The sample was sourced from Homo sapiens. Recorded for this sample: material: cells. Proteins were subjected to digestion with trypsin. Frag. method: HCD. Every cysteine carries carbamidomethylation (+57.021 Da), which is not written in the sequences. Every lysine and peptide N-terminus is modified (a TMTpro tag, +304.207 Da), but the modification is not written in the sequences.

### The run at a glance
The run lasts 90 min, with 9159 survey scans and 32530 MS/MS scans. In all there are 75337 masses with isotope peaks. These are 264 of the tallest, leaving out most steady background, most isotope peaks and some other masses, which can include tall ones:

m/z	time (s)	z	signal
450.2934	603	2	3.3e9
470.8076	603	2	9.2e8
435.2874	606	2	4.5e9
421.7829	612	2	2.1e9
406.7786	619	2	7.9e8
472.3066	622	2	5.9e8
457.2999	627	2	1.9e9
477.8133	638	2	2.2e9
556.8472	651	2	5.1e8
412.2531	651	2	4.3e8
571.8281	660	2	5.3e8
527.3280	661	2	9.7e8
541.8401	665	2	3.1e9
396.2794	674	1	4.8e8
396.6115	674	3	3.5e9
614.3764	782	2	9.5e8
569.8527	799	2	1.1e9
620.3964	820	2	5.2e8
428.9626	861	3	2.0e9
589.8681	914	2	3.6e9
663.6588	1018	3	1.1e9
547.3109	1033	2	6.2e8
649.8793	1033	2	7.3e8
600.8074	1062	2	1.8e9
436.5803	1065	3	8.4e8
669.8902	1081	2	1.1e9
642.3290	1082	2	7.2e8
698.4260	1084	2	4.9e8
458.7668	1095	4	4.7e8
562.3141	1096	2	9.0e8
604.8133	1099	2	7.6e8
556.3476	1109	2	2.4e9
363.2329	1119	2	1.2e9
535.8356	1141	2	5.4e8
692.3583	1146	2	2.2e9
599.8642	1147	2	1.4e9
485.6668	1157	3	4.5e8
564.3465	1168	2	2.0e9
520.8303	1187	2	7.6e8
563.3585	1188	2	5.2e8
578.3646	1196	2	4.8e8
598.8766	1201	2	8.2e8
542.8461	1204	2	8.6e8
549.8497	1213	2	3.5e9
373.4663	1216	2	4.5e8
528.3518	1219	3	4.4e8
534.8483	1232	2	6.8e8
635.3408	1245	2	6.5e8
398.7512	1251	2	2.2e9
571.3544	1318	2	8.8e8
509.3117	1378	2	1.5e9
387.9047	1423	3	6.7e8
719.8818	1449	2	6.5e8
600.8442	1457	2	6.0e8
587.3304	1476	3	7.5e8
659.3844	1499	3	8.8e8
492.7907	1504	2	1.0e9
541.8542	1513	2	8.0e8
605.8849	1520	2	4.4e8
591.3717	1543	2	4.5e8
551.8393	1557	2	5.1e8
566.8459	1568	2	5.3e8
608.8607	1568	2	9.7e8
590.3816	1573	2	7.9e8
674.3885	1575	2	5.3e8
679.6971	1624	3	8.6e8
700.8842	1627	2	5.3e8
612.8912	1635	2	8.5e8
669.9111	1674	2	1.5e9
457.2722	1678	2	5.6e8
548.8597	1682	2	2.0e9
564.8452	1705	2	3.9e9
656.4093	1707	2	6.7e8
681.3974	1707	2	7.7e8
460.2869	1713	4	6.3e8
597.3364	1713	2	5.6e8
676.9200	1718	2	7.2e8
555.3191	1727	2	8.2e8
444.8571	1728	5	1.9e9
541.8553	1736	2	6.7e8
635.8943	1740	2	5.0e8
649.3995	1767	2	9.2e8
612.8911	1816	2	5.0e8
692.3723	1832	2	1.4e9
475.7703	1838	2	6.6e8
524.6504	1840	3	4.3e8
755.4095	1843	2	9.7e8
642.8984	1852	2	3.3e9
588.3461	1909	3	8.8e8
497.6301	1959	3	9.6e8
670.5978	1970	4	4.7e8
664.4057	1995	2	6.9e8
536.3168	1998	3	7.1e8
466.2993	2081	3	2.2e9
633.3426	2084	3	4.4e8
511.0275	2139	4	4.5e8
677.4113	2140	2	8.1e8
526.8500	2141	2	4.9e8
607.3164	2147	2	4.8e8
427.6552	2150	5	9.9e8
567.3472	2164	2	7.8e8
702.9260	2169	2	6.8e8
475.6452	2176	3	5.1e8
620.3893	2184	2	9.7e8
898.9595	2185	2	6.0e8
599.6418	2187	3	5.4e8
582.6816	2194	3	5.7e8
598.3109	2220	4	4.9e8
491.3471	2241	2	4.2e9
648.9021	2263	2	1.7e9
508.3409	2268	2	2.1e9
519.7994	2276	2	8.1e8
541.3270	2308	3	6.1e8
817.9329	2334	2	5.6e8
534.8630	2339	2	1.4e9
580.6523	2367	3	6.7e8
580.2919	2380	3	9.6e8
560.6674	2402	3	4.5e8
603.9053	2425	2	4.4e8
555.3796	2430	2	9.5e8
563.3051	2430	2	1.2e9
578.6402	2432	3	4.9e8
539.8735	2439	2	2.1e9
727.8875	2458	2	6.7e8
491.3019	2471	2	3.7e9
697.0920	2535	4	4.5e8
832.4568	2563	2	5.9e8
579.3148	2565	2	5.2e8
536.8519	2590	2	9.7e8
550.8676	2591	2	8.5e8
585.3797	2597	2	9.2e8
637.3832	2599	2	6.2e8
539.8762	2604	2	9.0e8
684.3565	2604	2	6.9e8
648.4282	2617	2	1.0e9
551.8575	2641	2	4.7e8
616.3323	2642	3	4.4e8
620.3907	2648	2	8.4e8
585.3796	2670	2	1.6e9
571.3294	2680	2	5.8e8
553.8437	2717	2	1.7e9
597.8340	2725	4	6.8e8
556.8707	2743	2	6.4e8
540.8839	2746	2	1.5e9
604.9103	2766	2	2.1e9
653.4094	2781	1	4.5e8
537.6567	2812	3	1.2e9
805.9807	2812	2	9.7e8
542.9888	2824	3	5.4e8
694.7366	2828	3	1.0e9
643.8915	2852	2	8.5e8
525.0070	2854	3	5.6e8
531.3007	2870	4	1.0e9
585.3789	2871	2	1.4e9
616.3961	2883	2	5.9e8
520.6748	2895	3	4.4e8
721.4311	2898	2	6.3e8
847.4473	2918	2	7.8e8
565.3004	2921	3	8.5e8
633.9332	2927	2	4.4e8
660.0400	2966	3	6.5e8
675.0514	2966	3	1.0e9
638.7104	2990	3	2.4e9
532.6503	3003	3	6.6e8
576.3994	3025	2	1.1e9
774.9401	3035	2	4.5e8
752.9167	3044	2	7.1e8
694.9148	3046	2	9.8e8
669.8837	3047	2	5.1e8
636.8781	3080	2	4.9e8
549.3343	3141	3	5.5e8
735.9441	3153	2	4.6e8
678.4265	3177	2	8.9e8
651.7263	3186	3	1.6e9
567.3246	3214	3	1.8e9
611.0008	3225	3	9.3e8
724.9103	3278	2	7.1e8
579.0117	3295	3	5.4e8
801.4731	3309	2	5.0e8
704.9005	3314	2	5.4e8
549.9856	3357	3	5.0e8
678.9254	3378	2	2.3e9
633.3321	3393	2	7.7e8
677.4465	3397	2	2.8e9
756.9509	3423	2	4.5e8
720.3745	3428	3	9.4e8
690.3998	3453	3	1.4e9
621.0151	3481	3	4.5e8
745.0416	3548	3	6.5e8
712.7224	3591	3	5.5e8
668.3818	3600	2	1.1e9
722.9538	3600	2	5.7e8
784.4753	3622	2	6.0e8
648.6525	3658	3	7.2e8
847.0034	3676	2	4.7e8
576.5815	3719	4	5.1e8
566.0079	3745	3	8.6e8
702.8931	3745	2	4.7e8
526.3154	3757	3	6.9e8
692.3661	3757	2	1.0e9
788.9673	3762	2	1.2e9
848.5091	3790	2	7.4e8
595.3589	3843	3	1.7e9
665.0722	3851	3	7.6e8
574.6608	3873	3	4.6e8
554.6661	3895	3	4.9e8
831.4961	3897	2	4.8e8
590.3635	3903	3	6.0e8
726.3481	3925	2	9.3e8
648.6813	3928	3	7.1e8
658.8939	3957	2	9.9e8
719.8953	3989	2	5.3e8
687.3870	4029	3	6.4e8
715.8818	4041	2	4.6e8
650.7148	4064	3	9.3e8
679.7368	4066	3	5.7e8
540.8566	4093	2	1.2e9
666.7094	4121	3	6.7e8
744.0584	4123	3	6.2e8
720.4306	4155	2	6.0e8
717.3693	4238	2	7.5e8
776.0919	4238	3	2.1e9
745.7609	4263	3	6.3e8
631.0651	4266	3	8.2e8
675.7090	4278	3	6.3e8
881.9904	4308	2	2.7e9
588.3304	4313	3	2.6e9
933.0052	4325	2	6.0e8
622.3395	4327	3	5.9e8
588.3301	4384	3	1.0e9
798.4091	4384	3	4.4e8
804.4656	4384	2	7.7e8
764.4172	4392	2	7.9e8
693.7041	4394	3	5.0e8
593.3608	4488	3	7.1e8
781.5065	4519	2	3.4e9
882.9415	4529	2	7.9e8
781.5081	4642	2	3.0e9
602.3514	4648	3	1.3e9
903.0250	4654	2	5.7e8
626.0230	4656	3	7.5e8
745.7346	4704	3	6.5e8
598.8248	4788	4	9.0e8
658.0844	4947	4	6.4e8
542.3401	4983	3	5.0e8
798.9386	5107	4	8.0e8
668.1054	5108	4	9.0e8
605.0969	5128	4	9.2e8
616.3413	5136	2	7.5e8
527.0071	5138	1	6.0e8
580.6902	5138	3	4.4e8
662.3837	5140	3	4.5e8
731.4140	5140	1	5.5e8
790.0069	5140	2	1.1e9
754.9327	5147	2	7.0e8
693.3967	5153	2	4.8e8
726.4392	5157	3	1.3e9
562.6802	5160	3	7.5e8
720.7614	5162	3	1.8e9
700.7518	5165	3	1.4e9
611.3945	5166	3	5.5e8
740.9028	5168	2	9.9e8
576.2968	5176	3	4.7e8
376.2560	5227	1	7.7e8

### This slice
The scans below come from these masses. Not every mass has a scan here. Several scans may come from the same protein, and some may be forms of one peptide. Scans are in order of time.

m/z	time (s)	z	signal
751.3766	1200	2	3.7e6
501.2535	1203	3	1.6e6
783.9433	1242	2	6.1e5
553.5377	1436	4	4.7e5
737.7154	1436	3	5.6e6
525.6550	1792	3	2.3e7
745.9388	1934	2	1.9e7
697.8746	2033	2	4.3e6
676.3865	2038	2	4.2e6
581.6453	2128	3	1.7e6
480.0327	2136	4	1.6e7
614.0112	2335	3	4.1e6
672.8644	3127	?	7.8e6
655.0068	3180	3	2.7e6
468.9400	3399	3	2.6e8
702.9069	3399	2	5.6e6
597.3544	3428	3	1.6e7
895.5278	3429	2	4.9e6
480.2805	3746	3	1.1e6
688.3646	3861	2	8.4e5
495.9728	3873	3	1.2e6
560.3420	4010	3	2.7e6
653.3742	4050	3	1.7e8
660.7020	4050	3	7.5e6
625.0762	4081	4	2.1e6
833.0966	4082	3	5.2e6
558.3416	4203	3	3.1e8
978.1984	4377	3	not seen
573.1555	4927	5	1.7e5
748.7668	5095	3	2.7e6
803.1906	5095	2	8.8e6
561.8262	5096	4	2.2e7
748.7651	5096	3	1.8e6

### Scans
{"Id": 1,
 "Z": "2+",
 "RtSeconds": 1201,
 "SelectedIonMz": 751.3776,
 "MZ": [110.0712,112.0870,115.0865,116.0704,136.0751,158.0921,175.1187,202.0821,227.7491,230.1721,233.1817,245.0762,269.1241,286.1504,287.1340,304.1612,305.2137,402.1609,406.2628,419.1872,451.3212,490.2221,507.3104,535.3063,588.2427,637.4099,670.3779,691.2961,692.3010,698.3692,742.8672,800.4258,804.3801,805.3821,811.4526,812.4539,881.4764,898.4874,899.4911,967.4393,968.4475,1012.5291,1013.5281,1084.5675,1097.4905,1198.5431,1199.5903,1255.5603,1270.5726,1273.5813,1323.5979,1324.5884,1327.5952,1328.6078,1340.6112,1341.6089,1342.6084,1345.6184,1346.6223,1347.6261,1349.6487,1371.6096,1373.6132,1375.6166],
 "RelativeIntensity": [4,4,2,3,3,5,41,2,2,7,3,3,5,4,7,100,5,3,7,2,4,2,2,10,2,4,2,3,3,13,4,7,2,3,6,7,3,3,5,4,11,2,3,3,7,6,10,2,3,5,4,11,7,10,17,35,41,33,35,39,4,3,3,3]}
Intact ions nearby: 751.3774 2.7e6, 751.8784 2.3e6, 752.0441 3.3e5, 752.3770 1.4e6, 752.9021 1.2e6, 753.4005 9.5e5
Peptide matches:
#1 TEYLSNADER (secure, 99%)
Peak assignments: y1 at 175.1187, y2 at 304.1612, y3 at 419.1872, y4 at 490.2221, y6 at 691.2961, y7 at 804.3801, y8 at 967.4393, b1 at 406.2628, b2 at 535.3063, b3 at 698.3692, b4 at 811.4526, b5 at 898.4874, b6 at 1012.5291, y1-NH3 at 158.0921, y2-H2O at 286.1504, y2-NH3 at 287.1340, y3-NH3 at 402.1609, a2 at 507.3104, a3 at 670.3779, prec-NH3++ at 742.8672, Imm-R-NH3 at 112.0870, Imm-Y at 136.0751, whole tag at 305.2137

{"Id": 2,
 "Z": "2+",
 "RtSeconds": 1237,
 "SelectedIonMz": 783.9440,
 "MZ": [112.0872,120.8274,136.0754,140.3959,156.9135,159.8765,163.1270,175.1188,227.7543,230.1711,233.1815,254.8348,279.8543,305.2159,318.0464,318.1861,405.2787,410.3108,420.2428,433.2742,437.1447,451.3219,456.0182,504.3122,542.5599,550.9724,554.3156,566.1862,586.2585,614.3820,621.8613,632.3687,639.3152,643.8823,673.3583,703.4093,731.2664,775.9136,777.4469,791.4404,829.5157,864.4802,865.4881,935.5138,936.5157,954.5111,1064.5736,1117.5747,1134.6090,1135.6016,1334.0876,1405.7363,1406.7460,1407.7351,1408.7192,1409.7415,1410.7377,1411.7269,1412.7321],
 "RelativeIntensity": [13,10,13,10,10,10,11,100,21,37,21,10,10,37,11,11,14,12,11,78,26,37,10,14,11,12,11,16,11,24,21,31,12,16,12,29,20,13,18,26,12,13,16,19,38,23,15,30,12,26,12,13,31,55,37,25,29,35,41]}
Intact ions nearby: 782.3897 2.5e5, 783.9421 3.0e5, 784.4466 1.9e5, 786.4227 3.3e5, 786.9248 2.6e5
Peptide matches:
#1 QAQASYYK (secure, 99%)
Peak assignments: y1 at 451.3219, y2 at 614.3820, y3 at 777.4469, y4 at 864.4802, y5 at 935.5138, y7 at 1134.6090, b1 at 433.2742, b2 at 504.3122, b3 at 632.3687, b4 at 703.4093, y7-NH3 at 1117.5747, a1 at 405.2787, Imm-Y at 136.0754, whole tag at 305.2159

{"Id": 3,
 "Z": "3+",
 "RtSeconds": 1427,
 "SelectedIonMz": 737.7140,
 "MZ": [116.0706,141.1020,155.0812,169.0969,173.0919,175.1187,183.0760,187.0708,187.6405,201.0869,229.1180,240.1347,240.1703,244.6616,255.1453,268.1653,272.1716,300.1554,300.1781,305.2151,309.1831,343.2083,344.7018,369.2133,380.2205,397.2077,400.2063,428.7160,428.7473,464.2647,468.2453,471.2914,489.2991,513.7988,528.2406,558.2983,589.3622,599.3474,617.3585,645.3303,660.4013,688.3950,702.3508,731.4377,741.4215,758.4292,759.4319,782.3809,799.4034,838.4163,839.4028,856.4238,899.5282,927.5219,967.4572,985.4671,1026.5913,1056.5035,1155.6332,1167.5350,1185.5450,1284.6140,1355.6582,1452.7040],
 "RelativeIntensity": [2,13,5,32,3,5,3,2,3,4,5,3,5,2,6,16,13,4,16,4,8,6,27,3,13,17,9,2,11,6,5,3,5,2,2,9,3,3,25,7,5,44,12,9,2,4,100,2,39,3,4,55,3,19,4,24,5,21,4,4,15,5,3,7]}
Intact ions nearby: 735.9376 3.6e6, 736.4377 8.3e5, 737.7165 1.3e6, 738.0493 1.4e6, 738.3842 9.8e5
Peptide matches:
#1 PSQAAPAVEAEGPGSSQAPR (secure, 99%)
Peak assignments: y1 at 175.1187, y2 at 272.1716, y3 at 343.2083, y5 at 558.2983, y6 at 645.3303, y7 at 702.3508, y8 at 799.4034, y8++ at 400.2063, y9 at 856.4238, y9++ at 428.7160, y10 at 985.4671, y11 at 1056.5035, y12 at 1185.5450, y13 at 1284.6140, y14 at 1355.6582, y15 at 1452.7040, b2 at 489.2991, b3 at 617.3585, b4 at 688.3950, b5 at 759.4319, b7 at 927.5219, b8 at 1026.5913, b9 at 1155.6332, y2-NH3 at 255.1453, y8-NH3 at 782.3809, y9-H2O at 838.4163, y9-NH3 at 839.4028, y10-H2O at 967.4572, y12-H2O at 1167.5350, b2-H2O at 471.2914, b3-H2O at 599.3474, b5-H2O at 741.4215, a3 at 589.3622, a4 at 660.4013, a5 at 731.4377, a7 at 899.5282, internal AP-CO at 141.1020, internal GP at 155.0812, internal AP at 169.0969, internal EA-CO at 173.0919, internal EA-H2O at 183.0760, internal EG at 187.0708, internal EA at 201.0869, internal VE at 229.1180, internal AAP at 240.1347, internal PAV at 268.1653, internal AVE at 300.1554, internal PAVE at 397.2077, internal PAVEA at 468.2453, internal PGSSQA at 528.2406, whole tag at 305.2151

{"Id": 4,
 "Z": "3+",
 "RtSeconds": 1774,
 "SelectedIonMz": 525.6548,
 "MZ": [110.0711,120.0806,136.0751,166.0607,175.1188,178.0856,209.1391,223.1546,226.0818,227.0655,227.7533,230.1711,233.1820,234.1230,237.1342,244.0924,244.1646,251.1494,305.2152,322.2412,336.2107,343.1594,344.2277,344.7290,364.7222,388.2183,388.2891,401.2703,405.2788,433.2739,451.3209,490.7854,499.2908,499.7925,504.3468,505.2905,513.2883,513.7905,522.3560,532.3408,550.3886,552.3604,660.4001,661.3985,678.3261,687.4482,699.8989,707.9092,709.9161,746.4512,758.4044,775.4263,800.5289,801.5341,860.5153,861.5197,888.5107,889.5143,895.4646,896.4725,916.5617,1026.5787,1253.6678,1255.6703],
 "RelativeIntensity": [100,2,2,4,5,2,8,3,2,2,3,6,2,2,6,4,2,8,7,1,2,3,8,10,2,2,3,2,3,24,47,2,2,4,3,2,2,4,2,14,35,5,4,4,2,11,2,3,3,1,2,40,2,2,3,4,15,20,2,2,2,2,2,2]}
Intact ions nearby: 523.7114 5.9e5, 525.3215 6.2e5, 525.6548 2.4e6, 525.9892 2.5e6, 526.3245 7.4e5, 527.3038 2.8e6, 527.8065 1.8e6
Peptide matches:
#1 QVQDLHVK (secure, 99%)
Peak assignments: y1 at 451.3209, y2 at 550.3886, y3 at 687.4482, y3++ at 344.2277, y4 at 800.5289, b1 at 433.2739, b2 at 532.3408, b3 at 660.4001, b4 at 775.4263, b5 at 888.5107, b6++ at 513.2883, b4-NH3 at 758.4044, a1 at 405.2788, a2 at 504.3468, a5 at 860.5153, internal HV-CO at 209.1391, internal LH-CO at 223.1546, internal HV at 237.1342, internal QD at 244.0924, internal LH at 251.1494, internal VQD at 343.1594, Imm-H at 110.0711, whole tag at 305.2152

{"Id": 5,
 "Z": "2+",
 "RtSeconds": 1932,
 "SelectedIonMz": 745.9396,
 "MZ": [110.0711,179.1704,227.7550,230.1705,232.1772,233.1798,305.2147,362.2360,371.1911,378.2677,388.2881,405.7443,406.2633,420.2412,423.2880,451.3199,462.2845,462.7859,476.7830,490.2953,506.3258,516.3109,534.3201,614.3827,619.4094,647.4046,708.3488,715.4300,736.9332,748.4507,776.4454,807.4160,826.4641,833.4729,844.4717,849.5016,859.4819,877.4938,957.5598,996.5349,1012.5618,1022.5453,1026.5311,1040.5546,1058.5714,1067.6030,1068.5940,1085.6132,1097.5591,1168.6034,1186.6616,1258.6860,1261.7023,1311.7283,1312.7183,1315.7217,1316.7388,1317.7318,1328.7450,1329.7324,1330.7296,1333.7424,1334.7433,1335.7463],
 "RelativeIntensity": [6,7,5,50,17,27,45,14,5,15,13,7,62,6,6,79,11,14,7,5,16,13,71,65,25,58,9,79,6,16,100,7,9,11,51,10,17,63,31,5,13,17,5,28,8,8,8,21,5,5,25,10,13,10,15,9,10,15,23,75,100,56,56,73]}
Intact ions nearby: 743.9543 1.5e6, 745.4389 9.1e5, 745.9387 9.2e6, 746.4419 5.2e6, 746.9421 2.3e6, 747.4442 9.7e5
Peptide matches:
#1 TQLETYK (secure, 99%)
Peak assignments: y1 at 451.3199, y2 at 614.3827, y3 at 715.4300, y4 at 844.4717, y5 at 957.5598, y6 at 1085.6132, b1 at 406.2633, b2 at 534.3201, b3 at 647.4046, b4 at 776.4454, b5 at 877.4938, b6 at 1040.5546, y4-H2O at 826.4641, y6-H2O at 1067.6030, y6-NH3 at 1068.5940, b2-H2O at 516.3109, b5-H2O at 859.4819, b6-H2O at 1022.5453, a1 at 378.2677, a2 at 506.3258, a3 at 619.4094, a4 at 748.4507, a5 at 849.5016, a6 at 1012.5618, prec-H2O++ at 736.9332, internal QLE at 371.1911, whole tag at 305.2147

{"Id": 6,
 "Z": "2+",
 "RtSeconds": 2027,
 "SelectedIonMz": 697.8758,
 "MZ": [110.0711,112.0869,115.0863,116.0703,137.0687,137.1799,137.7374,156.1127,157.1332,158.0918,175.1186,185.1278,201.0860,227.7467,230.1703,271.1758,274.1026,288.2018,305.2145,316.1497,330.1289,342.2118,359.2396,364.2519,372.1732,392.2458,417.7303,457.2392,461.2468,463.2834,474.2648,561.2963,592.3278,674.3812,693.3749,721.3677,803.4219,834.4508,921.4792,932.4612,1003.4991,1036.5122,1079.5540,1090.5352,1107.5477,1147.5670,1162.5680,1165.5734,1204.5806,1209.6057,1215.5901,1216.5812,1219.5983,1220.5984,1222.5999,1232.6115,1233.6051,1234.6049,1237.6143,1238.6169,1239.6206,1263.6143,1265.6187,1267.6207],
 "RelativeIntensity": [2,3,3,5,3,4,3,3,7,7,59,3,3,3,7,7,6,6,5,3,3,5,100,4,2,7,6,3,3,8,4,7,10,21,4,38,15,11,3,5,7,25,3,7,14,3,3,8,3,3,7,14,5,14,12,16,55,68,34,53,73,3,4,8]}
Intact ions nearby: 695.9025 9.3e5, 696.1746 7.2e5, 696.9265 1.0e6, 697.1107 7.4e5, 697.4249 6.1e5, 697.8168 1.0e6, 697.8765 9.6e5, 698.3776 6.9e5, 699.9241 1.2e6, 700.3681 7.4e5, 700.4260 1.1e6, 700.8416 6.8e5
Peptide matches:
#1 SAEEISDAIR (secure, 99%)
Peak assignments: y1 at 175.1186, y2 at 288.2018, y3 at 359.2396, y4 at 474.2648, y5 at 561.2963, y6 at 674.3812, y7 at 803.4219, y8 at 932.4612, y9 at 1003.4991, b1 at 392.2458, b2 at 463.2834, b3 at 592.3278, b4 at 721.3677, b5 at 834.4508, b6 at 921.4792, b7 at 1036.5122, b8 at 1107.5477, y1-NH3 at 158.0918, y2-NH3 at 271.1758, y3-NH3 at 342.2118, y4-NH3 at 457.2392, a1 at 364.2519, a4 at 693.3749, a8 at 1079.5540, internal AI-CO at 157.1332, internal AI at 185.1278, internal AE at 201.0860, internal SDA at 274.1026, internal ISD at 316.1497, internal AEE at 330.1289, internal EEI at 372.1732, Imm-R-NH3 at 112.0869, whole tag at 305.2145

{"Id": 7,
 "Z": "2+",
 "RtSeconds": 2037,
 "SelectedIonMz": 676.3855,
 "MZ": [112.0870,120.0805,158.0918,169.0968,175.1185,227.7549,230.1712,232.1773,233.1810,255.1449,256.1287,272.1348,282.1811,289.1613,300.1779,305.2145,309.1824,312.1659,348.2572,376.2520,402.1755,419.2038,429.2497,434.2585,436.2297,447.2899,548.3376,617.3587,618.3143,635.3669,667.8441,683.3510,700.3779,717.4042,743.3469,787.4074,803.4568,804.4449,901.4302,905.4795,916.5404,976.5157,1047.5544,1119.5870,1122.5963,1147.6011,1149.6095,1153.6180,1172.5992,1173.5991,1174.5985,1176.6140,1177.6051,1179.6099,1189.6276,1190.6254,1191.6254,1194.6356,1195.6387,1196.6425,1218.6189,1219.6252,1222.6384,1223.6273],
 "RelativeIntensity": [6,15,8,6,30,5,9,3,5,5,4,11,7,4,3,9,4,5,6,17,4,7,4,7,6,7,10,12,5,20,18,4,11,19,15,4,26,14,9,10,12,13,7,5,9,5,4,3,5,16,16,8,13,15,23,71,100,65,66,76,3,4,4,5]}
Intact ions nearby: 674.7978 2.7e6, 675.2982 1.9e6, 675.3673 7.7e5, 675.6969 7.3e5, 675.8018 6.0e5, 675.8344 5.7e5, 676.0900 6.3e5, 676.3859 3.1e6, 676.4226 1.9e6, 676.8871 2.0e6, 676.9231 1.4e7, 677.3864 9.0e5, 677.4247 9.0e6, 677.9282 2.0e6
Peptide matches:
#1 AATSPALFNR (secure, 99%)
Peak assignments: y1 at 175.1185, y2 at 289.1613, y3 at 436.2297, y6 at 717.4042, y8 at 905.4795, y9 at 976.5157, b1 at 376.2520, b2 at 447.2899, b3 at 548.3376, b4 at 635.3669, b6 at 803.4568, b7 at 916.5404, y1-NH3 at 158.0918, y2-NH3 at 272.1348, y3-NH3 at 419.2038, y6-NH3 at 700.3779, y7-NH3 at 787.4074, b4-H2O at 617.3587, a1 at 348.2572, internal SPA at 256.1287, internal PAL at 282.1811, internal PALF at 429.2497, Imm-R-NH3 at 112.0870, Imm-F at 120.0805, whole tag at 305.2145

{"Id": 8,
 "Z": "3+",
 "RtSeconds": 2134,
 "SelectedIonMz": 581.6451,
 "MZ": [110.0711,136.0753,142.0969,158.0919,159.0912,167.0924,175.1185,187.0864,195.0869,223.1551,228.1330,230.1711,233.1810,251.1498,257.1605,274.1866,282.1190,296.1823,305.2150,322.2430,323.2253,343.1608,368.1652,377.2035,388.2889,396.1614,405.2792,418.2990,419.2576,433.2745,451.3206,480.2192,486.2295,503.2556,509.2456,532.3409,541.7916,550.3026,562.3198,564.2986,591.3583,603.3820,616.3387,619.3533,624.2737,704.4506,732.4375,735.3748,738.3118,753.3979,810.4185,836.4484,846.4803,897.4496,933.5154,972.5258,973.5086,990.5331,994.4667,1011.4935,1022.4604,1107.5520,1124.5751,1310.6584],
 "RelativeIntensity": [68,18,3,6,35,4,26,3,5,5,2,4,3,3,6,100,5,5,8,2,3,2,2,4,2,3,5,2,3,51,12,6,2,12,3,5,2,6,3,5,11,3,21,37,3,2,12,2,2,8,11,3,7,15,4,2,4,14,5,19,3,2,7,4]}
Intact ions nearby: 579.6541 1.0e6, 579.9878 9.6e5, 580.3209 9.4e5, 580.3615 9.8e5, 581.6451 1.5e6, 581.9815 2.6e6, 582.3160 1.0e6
Peptide matches:
#1 QWLNSGHINDVR (secure, 99%)
Peak assignments: y1 at 175.1185, y2 at 274.1866, y4 at 503.2556, y5 at 616.3387, y6 at 753.3979, y6++ at 377.2035, y7 at 810.4185, y8 at 897.4496, y9 at 1011.4935, y10 at 1124.5751, y11 at 1310.6584, b1 at 433.2745, b2 at 619.3533, b3 at 732.4375, b4 at 846.4803, b5 at 933.5154, b6 at 990.5331, b7++ at 564.2986, b10++ at 735.3748, y1-NH3 at 158.0919, y2-NH3 at 257.1605, y4-NH3 at 486.2295, y9-NH3 at 994.4667, y10-NH3 at 1107.5520, b6-H2O at 972.5258, b6-NH3 at 973.5086, a1 at 405.2792, a2 at 591.3583, internal GH-CO at 167.0924, internal GH at 195.0869, internal HI-CO at 223.1551, internal LN at 228.1330, internal HI at 251.1498, internal SGH at 282.1190, internal IND at 343.1608, internal NSGH at 396.1614, internal HIND at 480.2192, Imm-H at 110.0711, Imm-W at 159.0912, whole tag at 305.2150

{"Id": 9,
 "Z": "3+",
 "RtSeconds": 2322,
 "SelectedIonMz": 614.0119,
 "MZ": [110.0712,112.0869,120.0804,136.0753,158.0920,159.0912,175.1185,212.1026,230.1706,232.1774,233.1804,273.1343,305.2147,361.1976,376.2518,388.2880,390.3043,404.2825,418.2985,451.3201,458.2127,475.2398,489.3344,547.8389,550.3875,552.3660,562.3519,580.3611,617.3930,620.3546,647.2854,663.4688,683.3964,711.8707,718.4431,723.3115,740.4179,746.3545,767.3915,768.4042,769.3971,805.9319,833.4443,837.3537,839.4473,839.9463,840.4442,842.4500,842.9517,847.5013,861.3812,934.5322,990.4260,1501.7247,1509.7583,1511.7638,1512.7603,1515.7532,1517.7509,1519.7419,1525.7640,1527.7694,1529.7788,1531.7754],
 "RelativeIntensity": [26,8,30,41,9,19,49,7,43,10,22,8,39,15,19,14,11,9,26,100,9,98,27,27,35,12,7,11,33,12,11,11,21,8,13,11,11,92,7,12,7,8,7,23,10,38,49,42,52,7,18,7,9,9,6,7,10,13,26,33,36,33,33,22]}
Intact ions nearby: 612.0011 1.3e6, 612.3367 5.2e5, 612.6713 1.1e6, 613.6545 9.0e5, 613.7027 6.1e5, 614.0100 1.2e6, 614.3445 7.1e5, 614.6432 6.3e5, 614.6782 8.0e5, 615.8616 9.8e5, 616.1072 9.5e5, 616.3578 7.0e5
Peptide matches:
#1 IKEDVGDNWR (secure, 99%)
Peak assignments: y1 at 175.1185, y2 at 361.1976, y3 at 475.2398, y5 at 647.2854, y6 at 746.3545, y7 at 861.3812, y8 at 990.4260, y9++ at 711.8707, b1 at 418.2985, b4++ at 547.8389, b7++ at 683.3964, b8++ at 740.4179, y1-NH3 at 158.0920, y3-NH3 at 458.2127, a1 at 390.3043, Imm-R-NH3 at 112.0869, Imm-W at 159.0912, whole tag at 305.2147

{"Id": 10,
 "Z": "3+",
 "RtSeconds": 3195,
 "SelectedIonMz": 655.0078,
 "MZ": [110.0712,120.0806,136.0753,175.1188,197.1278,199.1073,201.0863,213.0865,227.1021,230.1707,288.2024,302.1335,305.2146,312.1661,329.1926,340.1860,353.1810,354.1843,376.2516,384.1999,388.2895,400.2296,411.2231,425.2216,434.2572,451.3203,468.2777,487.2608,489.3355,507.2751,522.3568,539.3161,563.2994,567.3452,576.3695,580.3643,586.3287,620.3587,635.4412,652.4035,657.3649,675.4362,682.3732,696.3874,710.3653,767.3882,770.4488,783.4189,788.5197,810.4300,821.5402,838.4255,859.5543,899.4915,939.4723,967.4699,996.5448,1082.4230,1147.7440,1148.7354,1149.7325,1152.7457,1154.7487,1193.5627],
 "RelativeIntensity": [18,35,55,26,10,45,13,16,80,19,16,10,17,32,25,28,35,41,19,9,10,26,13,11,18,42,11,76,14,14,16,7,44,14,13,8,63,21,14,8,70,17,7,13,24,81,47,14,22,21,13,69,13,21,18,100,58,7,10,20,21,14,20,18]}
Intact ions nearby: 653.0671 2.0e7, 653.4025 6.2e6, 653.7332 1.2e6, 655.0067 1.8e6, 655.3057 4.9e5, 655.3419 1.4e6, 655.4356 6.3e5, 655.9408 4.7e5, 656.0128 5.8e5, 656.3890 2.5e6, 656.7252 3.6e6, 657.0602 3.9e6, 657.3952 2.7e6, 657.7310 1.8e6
Peptide matches:
#1 EEFGAEPELAVSAPGR (secure, 99%)
Peak assignments: y1 at 175.1188, y3 at 329.1926, y4 at 400.2296, y5 at 487.2608, y6 at 586.3287, y7 at 657.3649, y8 at 770.4488, y9 at 899.4915, y10 at 996.5448, b1 at 434.2572, b2 at 563.2994, b3 at 710.3653, b4 at 767.3882, b5 at 838.4255, b6 at 967.4699, b8 at 1193.5627, y3-NH3 at 312.1661, a3 at 682.3732, a5 at 810.4300, a6 at 939.4723, internal EP-CO at 199.1073, internal AE at 201.0863, internal EP at 227.1021, internal PEL at 340.1860, internal PELA at 411.2231, Imm-F at 120.0806, whole tag at 305.2146

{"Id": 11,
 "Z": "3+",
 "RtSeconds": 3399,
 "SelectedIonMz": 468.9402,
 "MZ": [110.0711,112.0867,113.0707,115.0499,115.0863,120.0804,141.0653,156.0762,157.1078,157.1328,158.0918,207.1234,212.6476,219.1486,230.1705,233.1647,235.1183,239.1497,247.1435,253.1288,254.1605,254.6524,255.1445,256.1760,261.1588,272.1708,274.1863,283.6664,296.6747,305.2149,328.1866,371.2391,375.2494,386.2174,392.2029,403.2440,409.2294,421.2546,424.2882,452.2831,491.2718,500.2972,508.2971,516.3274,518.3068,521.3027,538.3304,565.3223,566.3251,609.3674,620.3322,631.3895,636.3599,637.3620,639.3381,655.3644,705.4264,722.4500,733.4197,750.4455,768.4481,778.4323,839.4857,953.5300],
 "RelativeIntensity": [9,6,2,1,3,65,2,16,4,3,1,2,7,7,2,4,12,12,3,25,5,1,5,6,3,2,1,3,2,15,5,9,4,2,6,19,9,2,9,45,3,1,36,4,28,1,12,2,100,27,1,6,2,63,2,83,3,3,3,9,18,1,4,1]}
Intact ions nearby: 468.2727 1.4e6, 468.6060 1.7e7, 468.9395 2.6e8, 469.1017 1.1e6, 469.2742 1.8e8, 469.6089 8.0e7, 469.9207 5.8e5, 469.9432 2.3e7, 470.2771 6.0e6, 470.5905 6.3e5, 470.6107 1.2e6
Peptide matches:
#1 FNALFVRPH (secure, 99%)
Peak assignments: y1 at 156.0762, y2 at 253.1288, y3 at 409.2294, y4 at 508.2971, y4++ at 254.6524, y5 at 655.3644, y5++ at 328.1866, y6 at 768.4481, y7 at 839.4857, y8 at 953.5300, b1 at 452.2831, b2 at 566.3251, b3 at 637.3620, b4 at 750.4455, y2-H2O at 235.1183, y3-NH3 at 392.2029, y4-NH3 at 491.2718, b3-NH3 at 620.3322, b4-NH3 at 733.4197, a1 at 424.2882, a2 at 538.3304, a3 at 609.3674, a4 at 722.4500, internal FV-CO at 219.1486, internal LF-CO at 233.1647, internal FV at 247.1435, internal RP at 254.1605, internal VR at 256.1760, internal LF at 261.1588, internal FVR at 403.2440, internal FVRP at 500.2972, internal LFVR at 516.3274, Imm-H at 110.0711, Imm-R-NH3 at 112.0867, Imm-F at 120.0804, whole tag at 305.2149

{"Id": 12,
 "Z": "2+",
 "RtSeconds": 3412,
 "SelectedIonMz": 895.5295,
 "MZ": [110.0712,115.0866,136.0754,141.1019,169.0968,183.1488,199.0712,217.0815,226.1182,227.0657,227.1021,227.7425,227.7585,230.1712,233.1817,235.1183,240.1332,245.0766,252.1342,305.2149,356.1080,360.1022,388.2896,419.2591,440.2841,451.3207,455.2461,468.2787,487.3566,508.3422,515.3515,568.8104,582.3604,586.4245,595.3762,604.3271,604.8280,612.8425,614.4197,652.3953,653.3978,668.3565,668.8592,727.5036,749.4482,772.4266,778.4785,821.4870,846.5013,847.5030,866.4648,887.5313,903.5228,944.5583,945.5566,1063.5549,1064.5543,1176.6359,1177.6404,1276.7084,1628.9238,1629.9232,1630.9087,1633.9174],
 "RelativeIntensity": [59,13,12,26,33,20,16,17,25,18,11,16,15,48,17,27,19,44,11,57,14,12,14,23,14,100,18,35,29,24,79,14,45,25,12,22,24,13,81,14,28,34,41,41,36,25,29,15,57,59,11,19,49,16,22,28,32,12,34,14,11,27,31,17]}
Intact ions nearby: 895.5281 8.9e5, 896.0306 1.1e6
Peptide matches:
#1 PLVLCGPPGSGK (secure, 99%)
Peak assignments: y1 at 451.3207, y2 at 508.3422, y3 at 595.3762, y4 at 652.3953, y5 at 749.4482, y6 at 846.5013, y7 at 903.5228, y8 at 1063.5549, y9 at 1176.6359, b2 at 515.3515, b3 at 614.4197, b4 at 727.5036, b5 at 887.5313, b6 at 944.5583, a2 at 487.3566, a3 at 586.4245, internal GPP at 252.1342, whole tag at 305.2149, y6 isotope at 847.5030, y8 isotope at 1064.5543

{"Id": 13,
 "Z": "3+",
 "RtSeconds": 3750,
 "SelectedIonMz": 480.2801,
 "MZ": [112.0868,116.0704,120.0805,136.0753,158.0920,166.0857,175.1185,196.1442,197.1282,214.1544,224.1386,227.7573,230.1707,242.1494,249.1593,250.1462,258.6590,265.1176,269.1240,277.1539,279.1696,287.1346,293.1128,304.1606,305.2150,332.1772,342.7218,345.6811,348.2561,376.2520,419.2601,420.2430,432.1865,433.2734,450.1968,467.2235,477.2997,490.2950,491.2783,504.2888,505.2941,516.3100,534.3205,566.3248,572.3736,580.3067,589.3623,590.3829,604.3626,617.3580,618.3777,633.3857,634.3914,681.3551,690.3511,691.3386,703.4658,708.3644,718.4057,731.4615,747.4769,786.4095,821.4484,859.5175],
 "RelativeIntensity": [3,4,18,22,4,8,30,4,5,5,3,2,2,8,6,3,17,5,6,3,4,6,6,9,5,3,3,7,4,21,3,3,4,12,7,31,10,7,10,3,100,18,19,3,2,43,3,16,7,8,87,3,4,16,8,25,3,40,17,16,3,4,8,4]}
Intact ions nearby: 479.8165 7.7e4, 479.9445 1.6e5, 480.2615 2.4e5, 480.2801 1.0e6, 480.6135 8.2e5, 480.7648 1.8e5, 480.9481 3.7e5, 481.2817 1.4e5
Peptide matches:
#1 AELLQLYER (secure, 99%)
Peak assignments: y1 at 175.1185, y2 at 304.1606, y3 at 467.2235, y4 at 580.3067, y5 at 708.3644, y6 at 821.4484, b1 at 376.2520, b2 at 505.2941, b3 at 618.3777, b4 at 731.4615, b5 at 859.5175, y1-NH3 at 158.0920, y2-NH3 at 287.1346, y3-NH3 at 450.1968, y5-H2O at 690.3511, y5-NH3 at 691.3386, y5-H2O++ at 345.6811, a1 at 348.2561, a2 at 477.2997, a3 at 590.3829, a4 at 703.4658, internal LQ-CO at 214.1544, internal LQ at 242.1494, internal LY-CO at 249.1593, internal YE-CO at 265.1176, internal LY at 277.1539, internal YE at 293.1128, Imm-R-NH3 at 112.0868, Imm-Y at 136.0753, whole tag at 305.2150

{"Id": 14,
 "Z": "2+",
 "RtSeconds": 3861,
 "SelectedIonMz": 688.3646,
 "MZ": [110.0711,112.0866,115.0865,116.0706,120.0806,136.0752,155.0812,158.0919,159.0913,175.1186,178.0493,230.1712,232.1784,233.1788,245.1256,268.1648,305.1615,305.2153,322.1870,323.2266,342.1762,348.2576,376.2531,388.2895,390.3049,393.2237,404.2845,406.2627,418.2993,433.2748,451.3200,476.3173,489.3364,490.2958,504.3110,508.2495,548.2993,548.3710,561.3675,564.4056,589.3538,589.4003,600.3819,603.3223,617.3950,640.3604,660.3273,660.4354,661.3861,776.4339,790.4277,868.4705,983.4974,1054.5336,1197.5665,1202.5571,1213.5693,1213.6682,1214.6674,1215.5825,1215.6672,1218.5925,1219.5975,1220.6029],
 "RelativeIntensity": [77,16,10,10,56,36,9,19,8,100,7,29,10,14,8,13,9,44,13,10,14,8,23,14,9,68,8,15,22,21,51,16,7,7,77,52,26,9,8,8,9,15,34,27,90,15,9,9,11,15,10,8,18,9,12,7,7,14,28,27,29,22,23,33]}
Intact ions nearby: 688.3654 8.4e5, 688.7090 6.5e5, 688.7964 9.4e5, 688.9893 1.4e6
Peptide matches:
#1 TSFLDDAFR (secure, 99%)
Peak assignments: y1 at 175.1186, y2 at 322.1870, y3 at 393.2237, y4 at 508.2495, b1 at 406.2627, b3 at 640.3604, b5 at 868.4705, b6 at 983.4974, b7 at 1054.5336, y1-NH3 at 158.0919, y2-NH3 at 305.1615, Imm-R-NH3 at 112.0866, Imm-F at 120.0806, whole tag at 305.2153

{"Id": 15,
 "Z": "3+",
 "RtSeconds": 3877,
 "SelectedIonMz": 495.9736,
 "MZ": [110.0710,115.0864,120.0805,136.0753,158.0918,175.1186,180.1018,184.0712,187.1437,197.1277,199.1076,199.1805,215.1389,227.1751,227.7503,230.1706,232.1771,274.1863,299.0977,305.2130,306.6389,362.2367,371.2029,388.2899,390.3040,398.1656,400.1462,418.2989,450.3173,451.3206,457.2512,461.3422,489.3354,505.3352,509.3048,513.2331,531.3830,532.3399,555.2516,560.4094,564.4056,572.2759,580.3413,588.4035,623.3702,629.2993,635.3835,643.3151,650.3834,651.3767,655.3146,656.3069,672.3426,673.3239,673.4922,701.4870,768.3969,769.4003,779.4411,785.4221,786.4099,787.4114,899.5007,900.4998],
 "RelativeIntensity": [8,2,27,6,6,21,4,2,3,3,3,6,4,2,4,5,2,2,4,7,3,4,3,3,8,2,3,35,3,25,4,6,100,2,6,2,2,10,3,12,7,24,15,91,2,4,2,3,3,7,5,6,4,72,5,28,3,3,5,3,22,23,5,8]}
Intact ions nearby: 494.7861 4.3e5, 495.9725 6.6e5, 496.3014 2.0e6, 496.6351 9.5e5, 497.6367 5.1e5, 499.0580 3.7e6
Peptide matches:
#1 LAVLIT[Dehydrated]NSNVR (favoured, 75%)
#2 LAVLITNS[Dehydrated]NVR (outside chance, 15%)
Localization is not certain.
Peak assignments, assuming the first: y1 at 175.1186, y2 at 274.1863, y6 at 672.3426, y7 at 785.4221, b1 at 418.2989, b2 at 489.3354, b3 at 588.4035, b4 at 701.4870, y1-NH3 at 158.0918, y3-NH3 at 371.2029, y4-H2O at 457.2512, y5-NH3 at 572.2759, y6-NH3 at 655.3146, y7-NH3 at 768.3969, a1 at 390.3040, a2 at 461.3422, a3 at 560.4094, a4 at 673.4922, internal IT[Dehydrated] at 197.1277, internal LI-CO at 199.1805, internal LI at 227.1751, whole tag at 305.2130

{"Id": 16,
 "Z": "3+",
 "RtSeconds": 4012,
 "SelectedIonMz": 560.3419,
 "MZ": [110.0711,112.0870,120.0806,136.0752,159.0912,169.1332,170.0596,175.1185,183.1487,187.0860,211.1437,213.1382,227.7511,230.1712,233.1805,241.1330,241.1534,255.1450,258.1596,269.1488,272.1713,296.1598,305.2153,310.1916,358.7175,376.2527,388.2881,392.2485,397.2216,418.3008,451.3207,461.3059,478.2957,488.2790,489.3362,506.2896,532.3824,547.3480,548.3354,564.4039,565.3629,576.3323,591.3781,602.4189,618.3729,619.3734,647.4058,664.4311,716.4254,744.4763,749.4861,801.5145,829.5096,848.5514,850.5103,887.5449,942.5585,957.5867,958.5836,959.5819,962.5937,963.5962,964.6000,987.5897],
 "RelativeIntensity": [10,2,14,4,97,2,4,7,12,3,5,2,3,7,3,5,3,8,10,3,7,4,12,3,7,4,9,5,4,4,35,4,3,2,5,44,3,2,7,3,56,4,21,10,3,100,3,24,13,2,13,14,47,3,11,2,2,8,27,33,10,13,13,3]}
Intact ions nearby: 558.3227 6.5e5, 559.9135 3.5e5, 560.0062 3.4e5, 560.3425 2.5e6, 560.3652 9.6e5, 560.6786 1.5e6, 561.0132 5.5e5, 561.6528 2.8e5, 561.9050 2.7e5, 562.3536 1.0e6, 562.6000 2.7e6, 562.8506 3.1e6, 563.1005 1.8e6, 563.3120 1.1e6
Peptide matches:
#1 SNLPIWVNK (secure, 99%)
Peak assignments: y1 at 451.3207, y2 at 565.3629, y3 at 664.4311, y4 at 850.5103, y5 at 963.5962, b1 at 392.2485, b2 at 506.2896, b3 at 619.3734, b4 at 716.4254, b5 at 829.5096, y2-H2O at 547.3480, y2-NH3 at 548.3354, y3-NH3 at 647.4058, b2-H2O at 488.2790, a2 at 478.2957, a3 at 591.3781, a5 at 801.5145, internal LP-CO at 183.1487, internal LP at 211.1437, internal PIW at 397.2216, Imm-W at 159.0912, whole tag at 305.2153, y5 isotope at 964.6000

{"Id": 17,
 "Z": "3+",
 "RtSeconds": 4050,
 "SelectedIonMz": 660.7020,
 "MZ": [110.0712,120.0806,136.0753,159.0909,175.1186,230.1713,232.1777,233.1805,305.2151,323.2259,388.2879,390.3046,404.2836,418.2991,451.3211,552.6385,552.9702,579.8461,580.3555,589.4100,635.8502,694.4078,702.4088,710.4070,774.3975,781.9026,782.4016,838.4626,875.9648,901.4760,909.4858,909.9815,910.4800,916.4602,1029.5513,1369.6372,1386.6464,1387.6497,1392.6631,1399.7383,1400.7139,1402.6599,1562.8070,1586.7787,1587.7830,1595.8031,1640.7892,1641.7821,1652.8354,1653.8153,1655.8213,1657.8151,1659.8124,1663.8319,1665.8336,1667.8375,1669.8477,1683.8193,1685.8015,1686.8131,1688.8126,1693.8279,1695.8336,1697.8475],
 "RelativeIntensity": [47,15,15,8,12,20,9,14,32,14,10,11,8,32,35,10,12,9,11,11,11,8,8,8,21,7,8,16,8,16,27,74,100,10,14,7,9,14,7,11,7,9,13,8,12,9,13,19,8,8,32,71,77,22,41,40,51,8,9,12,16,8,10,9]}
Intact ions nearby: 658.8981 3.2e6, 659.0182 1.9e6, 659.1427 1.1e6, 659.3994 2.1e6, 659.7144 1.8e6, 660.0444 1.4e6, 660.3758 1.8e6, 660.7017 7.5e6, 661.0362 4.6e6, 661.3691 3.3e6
Peptide matches:
#1 LYEQILAENEK, carrying a sodium ion in place of a proton (+21.982 Da) at an undetermined site (probable, 90%)
Peak assignments: y1 at 451.3211, y2 at 580.3555, y3 at 694.4078, y5 at 916.4602, y6 at 1029.5513, y8++ at 635.8502, y9 at 1399.7383, y10 at 1562.8070, y10++ at 781.9026, b1 at 418.2991, b3 at 710.4070, b4 at 838.4626, b9 at 1400.7139, a1 at 390.3046, Imm-Y at 136.0753, whole tag at 305.2151, y10++ isotope at 782.4016

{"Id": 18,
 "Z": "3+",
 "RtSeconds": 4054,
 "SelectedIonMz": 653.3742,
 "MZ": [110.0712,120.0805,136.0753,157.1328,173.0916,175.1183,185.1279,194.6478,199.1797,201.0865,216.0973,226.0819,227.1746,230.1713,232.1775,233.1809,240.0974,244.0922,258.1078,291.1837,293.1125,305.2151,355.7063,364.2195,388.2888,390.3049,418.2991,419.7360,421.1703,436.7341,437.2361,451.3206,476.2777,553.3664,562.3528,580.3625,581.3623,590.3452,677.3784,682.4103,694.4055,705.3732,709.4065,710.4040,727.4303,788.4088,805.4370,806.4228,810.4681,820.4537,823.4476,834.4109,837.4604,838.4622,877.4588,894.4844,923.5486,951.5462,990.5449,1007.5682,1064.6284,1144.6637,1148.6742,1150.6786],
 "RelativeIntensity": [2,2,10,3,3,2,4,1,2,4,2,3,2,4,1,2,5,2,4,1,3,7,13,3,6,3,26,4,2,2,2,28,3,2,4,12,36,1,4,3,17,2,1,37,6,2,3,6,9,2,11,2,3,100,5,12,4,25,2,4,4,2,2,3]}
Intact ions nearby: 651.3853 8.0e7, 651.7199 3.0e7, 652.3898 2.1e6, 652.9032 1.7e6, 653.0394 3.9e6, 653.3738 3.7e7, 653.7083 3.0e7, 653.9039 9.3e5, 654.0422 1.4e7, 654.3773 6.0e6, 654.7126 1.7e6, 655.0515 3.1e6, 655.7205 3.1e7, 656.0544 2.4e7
Relative to scan 17, the neutral mass is about 21.98 Da lighter. Shared peaks include that scan's b1, b3, b4, y1, y2 and y3. Moved by the same mass: that scan's y5 to 894.4844, y6 to 1007.5682.
Peptide matches:
#1 LYEQILAENEK (secure, 99%)
Peak assignments: y1 at 451.3206, y2 at 580.3625, y3 at 694.4055, y4 at 823.4476, y5 at 894.4844, y6 at 1007.5682, b1 at 418.2991, b2 at 581.3623, b3 at 710.4040, b4 at 838.4622, b5 at 951.5462, b6 at 1064.6284, y2-H2O at 562.3528, y3-NH3 at 677.3784, y4-H2O at 805.4370, y4-NH3 at 806.4228, y5-NH3 at 877.4588, y6-NH3 at 990.5449, b4-H2O at 820.4537, a1 at 390.3049, a2 at 553.3664, a3 at 682.4103, a4 at 810.4681, a5 at 923.5486, internal LA-CO at 157.1328, internal AE-CO at 173.0916, internal LA at 185.1279, internal IL-CO at 199.1797, internal AE at 201.0865, internal EN-CO at 216.0973, internal EN-H2O at 226.0819, internal IL at 227.1746, internal EQ-H2O at 240.0974, internal EN at 244.0922, internal EQ at 258.1078, internal YE at 293.1125, internal YEQ at 421.1703, Imm-Y at 136.0753, whole tag at 305.2151

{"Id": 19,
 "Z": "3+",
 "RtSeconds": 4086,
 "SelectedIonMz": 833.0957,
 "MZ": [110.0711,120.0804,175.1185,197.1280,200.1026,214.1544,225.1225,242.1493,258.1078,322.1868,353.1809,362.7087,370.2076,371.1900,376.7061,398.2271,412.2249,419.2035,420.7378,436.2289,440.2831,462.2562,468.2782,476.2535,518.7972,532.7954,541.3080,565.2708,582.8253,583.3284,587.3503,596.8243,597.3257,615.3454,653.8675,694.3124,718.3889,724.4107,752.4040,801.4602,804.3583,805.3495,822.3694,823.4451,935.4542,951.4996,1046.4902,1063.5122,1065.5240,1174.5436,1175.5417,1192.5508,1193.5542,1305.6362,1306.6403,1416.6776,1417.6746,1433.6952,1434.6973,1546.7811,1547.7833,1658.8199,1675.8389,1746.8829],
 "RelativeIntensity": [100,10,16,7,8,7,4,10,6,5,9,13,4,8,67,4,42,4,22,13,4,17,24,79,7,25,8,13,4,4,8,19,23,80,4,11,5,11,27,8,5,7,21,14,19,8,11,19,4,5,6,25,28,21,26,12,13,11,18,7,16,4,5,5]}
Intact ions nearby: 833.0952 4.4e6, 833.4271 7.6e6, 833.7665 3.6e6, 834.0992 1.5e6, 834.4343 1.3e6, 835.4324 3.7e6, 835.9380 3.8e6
Peptide matches:
#1 YFHAQLQLEQLQEENFR (secure, 99%)
Peak assignments: y1 at 175.1185, y2 at 322.1868, y3 at 436.2289, y4 at 565.2708, y5 at 694.3124, y6 at 822.3694, y7 at 935.4542, y8 at 1063.5122, y9 at 1192.5508, y10 at 1305.6362, y11 at 1433.6952, y12 at 1546.7811, b1 at 468.2782, b2 at 615.3454, b3 at 752.4040, b3++ at 376.7061, b4 at 823.4451, b4++ at 412.2249, b5 at 951.4996, b5++ at 476.2535, b6++ at 532.7954, b7++ at 596.8243, y3-NH3 at 419.2035, y6-H2O at 804.3583, y6-NH3 at 805.3495, y8-NH3 at 1046.4902, y9-H2O at 1174.5436, y9-NH3 at 1175.5417, y11-NH3 at 1416.6776, a1 at 440.2831, a2 at 587.3503, a3 at 724.4107, internal AQ at 200.1026, internal QL-CO at 214.1544, internal QL at 242.1493, internal EQ at 258.1078, internal QLE-H2O at 353.1809, internal QLQ at 370.2076, internal QLE at 371.1900, Imm-H at 110.0711, Imm-F at 120.0804, b7++ isotope at 597.3257, y9 isotope at 1193.5542, y10 isotope at 1306.6403, y11-NH3 isotope at 1417.6746, y11 isotope at 1434.6973

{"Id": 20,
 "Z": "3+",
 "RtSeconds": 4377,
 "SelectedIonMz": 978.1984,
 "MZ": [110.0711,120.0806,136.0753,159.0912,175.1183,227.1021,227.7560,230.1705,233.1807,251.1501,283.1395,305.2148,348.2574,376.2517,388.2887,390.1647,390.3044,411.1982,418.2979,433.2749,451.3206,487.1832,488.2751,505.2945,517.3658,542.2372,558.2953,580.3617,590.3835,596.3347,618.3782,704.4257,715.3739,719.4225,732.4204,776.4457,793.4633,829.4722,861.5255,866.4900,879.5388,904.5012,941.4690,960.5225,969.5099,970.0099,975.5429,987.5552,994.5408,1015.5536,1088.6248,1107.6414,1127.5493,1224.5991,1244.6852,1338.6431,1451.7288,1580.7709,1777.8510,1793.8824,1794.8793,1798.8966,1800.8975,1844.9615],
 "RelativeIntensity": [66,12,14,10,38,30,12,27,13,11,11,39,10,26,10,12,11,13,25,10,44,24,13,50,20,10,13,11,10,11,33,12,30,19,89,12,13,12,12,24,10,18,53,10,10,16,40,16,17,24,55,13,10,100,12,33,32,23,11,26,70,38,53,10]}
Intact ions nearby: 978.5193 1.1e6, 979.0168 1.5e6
Peptide matches: unidentified

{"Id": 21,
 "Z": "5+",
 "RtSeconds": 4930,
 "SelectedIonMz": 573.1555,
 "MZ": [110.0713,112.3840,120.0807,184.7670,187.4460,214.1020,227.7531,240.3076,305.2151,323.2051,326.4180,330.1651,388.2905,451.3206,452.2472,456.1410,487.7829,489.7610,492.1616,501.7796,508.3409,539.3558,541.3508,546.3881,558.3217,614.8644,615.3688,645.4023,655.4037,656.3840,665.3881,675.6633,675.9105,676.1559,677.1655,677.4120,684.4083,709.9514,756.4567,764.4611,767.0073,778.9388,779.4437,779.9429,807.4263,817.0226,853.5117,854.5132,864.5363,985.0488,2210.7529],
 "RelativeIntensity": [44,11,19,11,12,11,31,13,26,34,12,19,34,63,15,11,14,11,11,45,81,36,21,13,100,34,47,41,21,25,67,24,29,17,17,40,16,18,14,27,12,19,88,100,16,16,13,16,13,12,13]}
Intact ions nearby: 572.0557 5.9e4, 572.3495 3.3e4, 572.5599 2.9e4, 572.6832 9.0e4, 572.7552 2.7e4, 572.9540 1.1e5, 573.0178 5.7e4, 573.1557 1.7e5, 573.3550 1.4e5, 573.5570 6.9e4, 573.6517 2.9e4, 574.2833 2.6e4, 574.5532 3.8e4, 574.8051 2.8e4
Peptide matches:
#1 RESPEVLLTLDILKHGK selected as M+1 (secure, 99%)
Peak assignments: y1 at 451.3206, y2 at 508.3409, y3 at 645.4023, y3++ at 323.2051, y4++ at 539.3558, y7++ at 709.9514, y9++ at 817.0226, b5++ at 452.2472, b6++ at 501.7796, b7++ at 558.3217, b8++ at 614.8644, b9++ at 665.3881, b11++ at 779.4437, b9-H2O++ at 656.3840, internal TLD at 330.1651, Imm-H at 110.0713, whole tag at 305.2151, b8++ isotope at 615.3688, b11++ isotope at 779.9429

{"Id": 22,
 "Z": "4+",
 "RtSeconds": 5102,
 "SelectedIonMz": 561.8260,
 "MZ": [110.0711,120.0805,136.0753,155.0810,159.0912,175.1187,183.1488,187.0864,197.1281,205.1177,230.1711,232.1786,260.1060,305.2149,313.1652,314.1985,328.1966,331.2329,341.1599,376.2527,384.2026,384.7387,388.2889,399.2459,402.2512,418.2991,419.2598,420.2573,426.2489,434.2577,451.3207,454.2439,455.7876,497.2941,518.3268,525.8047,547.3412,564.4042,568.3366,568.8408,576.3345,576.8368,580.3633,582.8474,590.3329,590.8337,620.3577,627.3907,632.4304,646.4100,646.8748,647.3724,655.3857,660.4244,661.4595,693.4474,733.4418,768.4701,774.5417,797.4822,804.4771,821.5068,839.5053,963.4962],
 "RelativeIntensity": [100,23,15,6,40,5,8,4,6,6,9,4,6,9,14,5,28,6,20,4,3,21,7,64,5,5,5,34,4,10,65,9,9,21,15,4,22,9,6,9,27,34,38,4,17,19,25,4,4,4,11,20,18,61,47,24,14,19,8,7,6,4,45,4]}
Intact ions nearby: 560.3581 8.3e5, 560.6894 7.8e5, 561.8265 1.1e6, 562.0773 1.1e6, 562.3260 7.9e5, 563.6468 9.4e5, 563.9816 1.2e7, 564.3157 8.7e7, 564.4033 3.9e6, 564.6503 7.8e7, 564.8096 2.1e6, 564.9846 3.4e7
Peptide matches:
#1 NVHLAPGWLMQLEK (secure, 99%)
Peak assignments: y1 at 451.3207, y2 at 580.3633, y3 at 693.4474, y4 at 821.5068, b1 at 419.2598, b2 at 518.3268, b3 at 655.3857, b3++ at 328.1966, b4 at 768.4701, b4++ at 384.7387, b5 at 839.5053, b5++ at 420.2573, b7++ at 497.2941, b8++ at 590.3329, b9++ at 646.8748, y4-NH3 at 804.4771, y4-H2O++ at 402.2512, a3 at 627.3907, internal PG at 155.0810, internal MQ at 260.1060, internal PGW at 341.1599, internal PGWL at 454.2439, Imm-H at 110.0711, Imm-W at 159.0912, whole tag at 305.2149, b8++ isotope at 590.8337

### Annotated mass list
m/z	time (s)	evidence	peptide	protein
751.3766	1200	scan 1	TEYLSNADER	DYNC1H1
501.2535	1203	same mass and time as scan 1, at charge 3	TEYLSNADER	DYNC1H1
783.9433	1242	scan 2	QAQASYYK	SMG6
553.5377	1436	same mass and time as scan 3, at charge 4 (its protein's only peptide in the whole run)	PSQAAPAVEAEGPGSSQAPR	TXLNA (rests on one peptide)
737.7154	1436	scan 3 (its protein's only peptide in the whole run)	PSQAAPAVEAEGPGSSQAPR	TXLNA (rests on one peptide)
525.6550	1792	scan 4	QVQDLHVK	HOOK1
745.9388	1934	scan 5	TQLETYK	HOOK1
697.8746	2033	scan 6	SAEEISDAIR	DYNC1H1
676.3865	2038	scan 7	AATSPALFNR	DYNC1H1
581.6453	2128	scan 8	QWLNSGHINDVR	PPP1R12A
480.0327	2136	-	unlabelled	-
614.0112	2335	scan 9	IKEDVGDNWR	HOOK1
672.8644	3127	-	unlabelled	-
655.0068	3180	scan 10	EEFGAEPELAVSAPGR	GALK1
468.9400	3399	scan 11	FNALFVRPH	DYNC1H1
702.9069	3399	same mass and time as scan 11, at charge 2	FNALFVRPH	DYNC1H1
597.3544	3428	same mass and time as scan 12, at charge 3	PLVLCGPPGSGK	DYNC1H1
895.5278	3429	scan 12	PLVLCGPPGSGK	DYNC1H1
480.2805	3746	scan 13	AELLQLYER	SMG6
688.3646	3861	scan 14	TSFLDDAFR	DYNC1H1
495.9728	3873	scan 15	LAVLIT[Dehydrated]NSNVR (site uncertain)	GALK1
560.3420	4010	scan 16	SNLPIWVNK	DYNC1H1
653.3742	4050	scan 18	LYEQILAENEK	PPP1R12A
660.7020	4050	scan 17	LYEQILAENEK with a sodium ion in place of a proton (+21.982 Da) (unlocalised)	PPP1R12A
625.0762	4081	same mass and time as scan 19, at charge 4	YFHAQLQLEQLQEENFR	HOOK1
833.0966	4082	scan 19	YFHAQLQLEQLQEENFR	HOOK1
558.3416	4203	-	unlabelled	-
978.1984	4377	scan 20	unlabelled	-
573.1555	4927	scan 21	RESPEVLLTLDILKHGK selected as M+1	DYNC1H1
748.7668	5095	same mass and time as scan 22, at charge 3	NVHLAPGWLMQLEK	DYNC1H1
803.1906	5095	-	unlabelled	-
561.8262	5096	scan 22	NVHLAPGWLMQLEK	DYNC1H1
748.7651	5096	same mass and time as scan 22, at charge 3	NVHLAPGWLMQLEK	DYNC1H1

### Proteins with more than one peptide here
- Scans 1, 6, 7, 11, 12, 14, 16, 21 and 22: 9 peptides of Cytoplasmic dynein 1 heavy chain 1 (DYNC1H1, Q14204). These scans cover residues 292-308, 588-596, 894-902, 2590-2601, 3079-3088, 3355-3364, 3550-3559, 3612-3620 and 4098-4111 of its 4646 residues.
- Scans 2 and 13: 2 peptides of Telomerase-binding protein EST1A (SMG6, Q86US8). These scans cover residues 493-500 and 617-625 of its 1419 residues.
- Scans 4, 5, 9 and 19: 4 peptides of Protein Hook homolog 1 (HOOK1, Q9UJC3). These scans cover residues 63-72, 247-263, 369-375 and 377-384 of its 728 residues.
- Scans 8, 17 and 18: 2 peptides of Protein phosphatase 1 regulatory subunit 12A (PPP1R12A, O14974). These scans cover residues 183-194 and 935-945 of its 1030 residues.
- Scans 10 and 15: 2 peptides of Galactokinase (GALK1, P51570). These scans cover residues 22-37 and 218-228 of its 392 residues.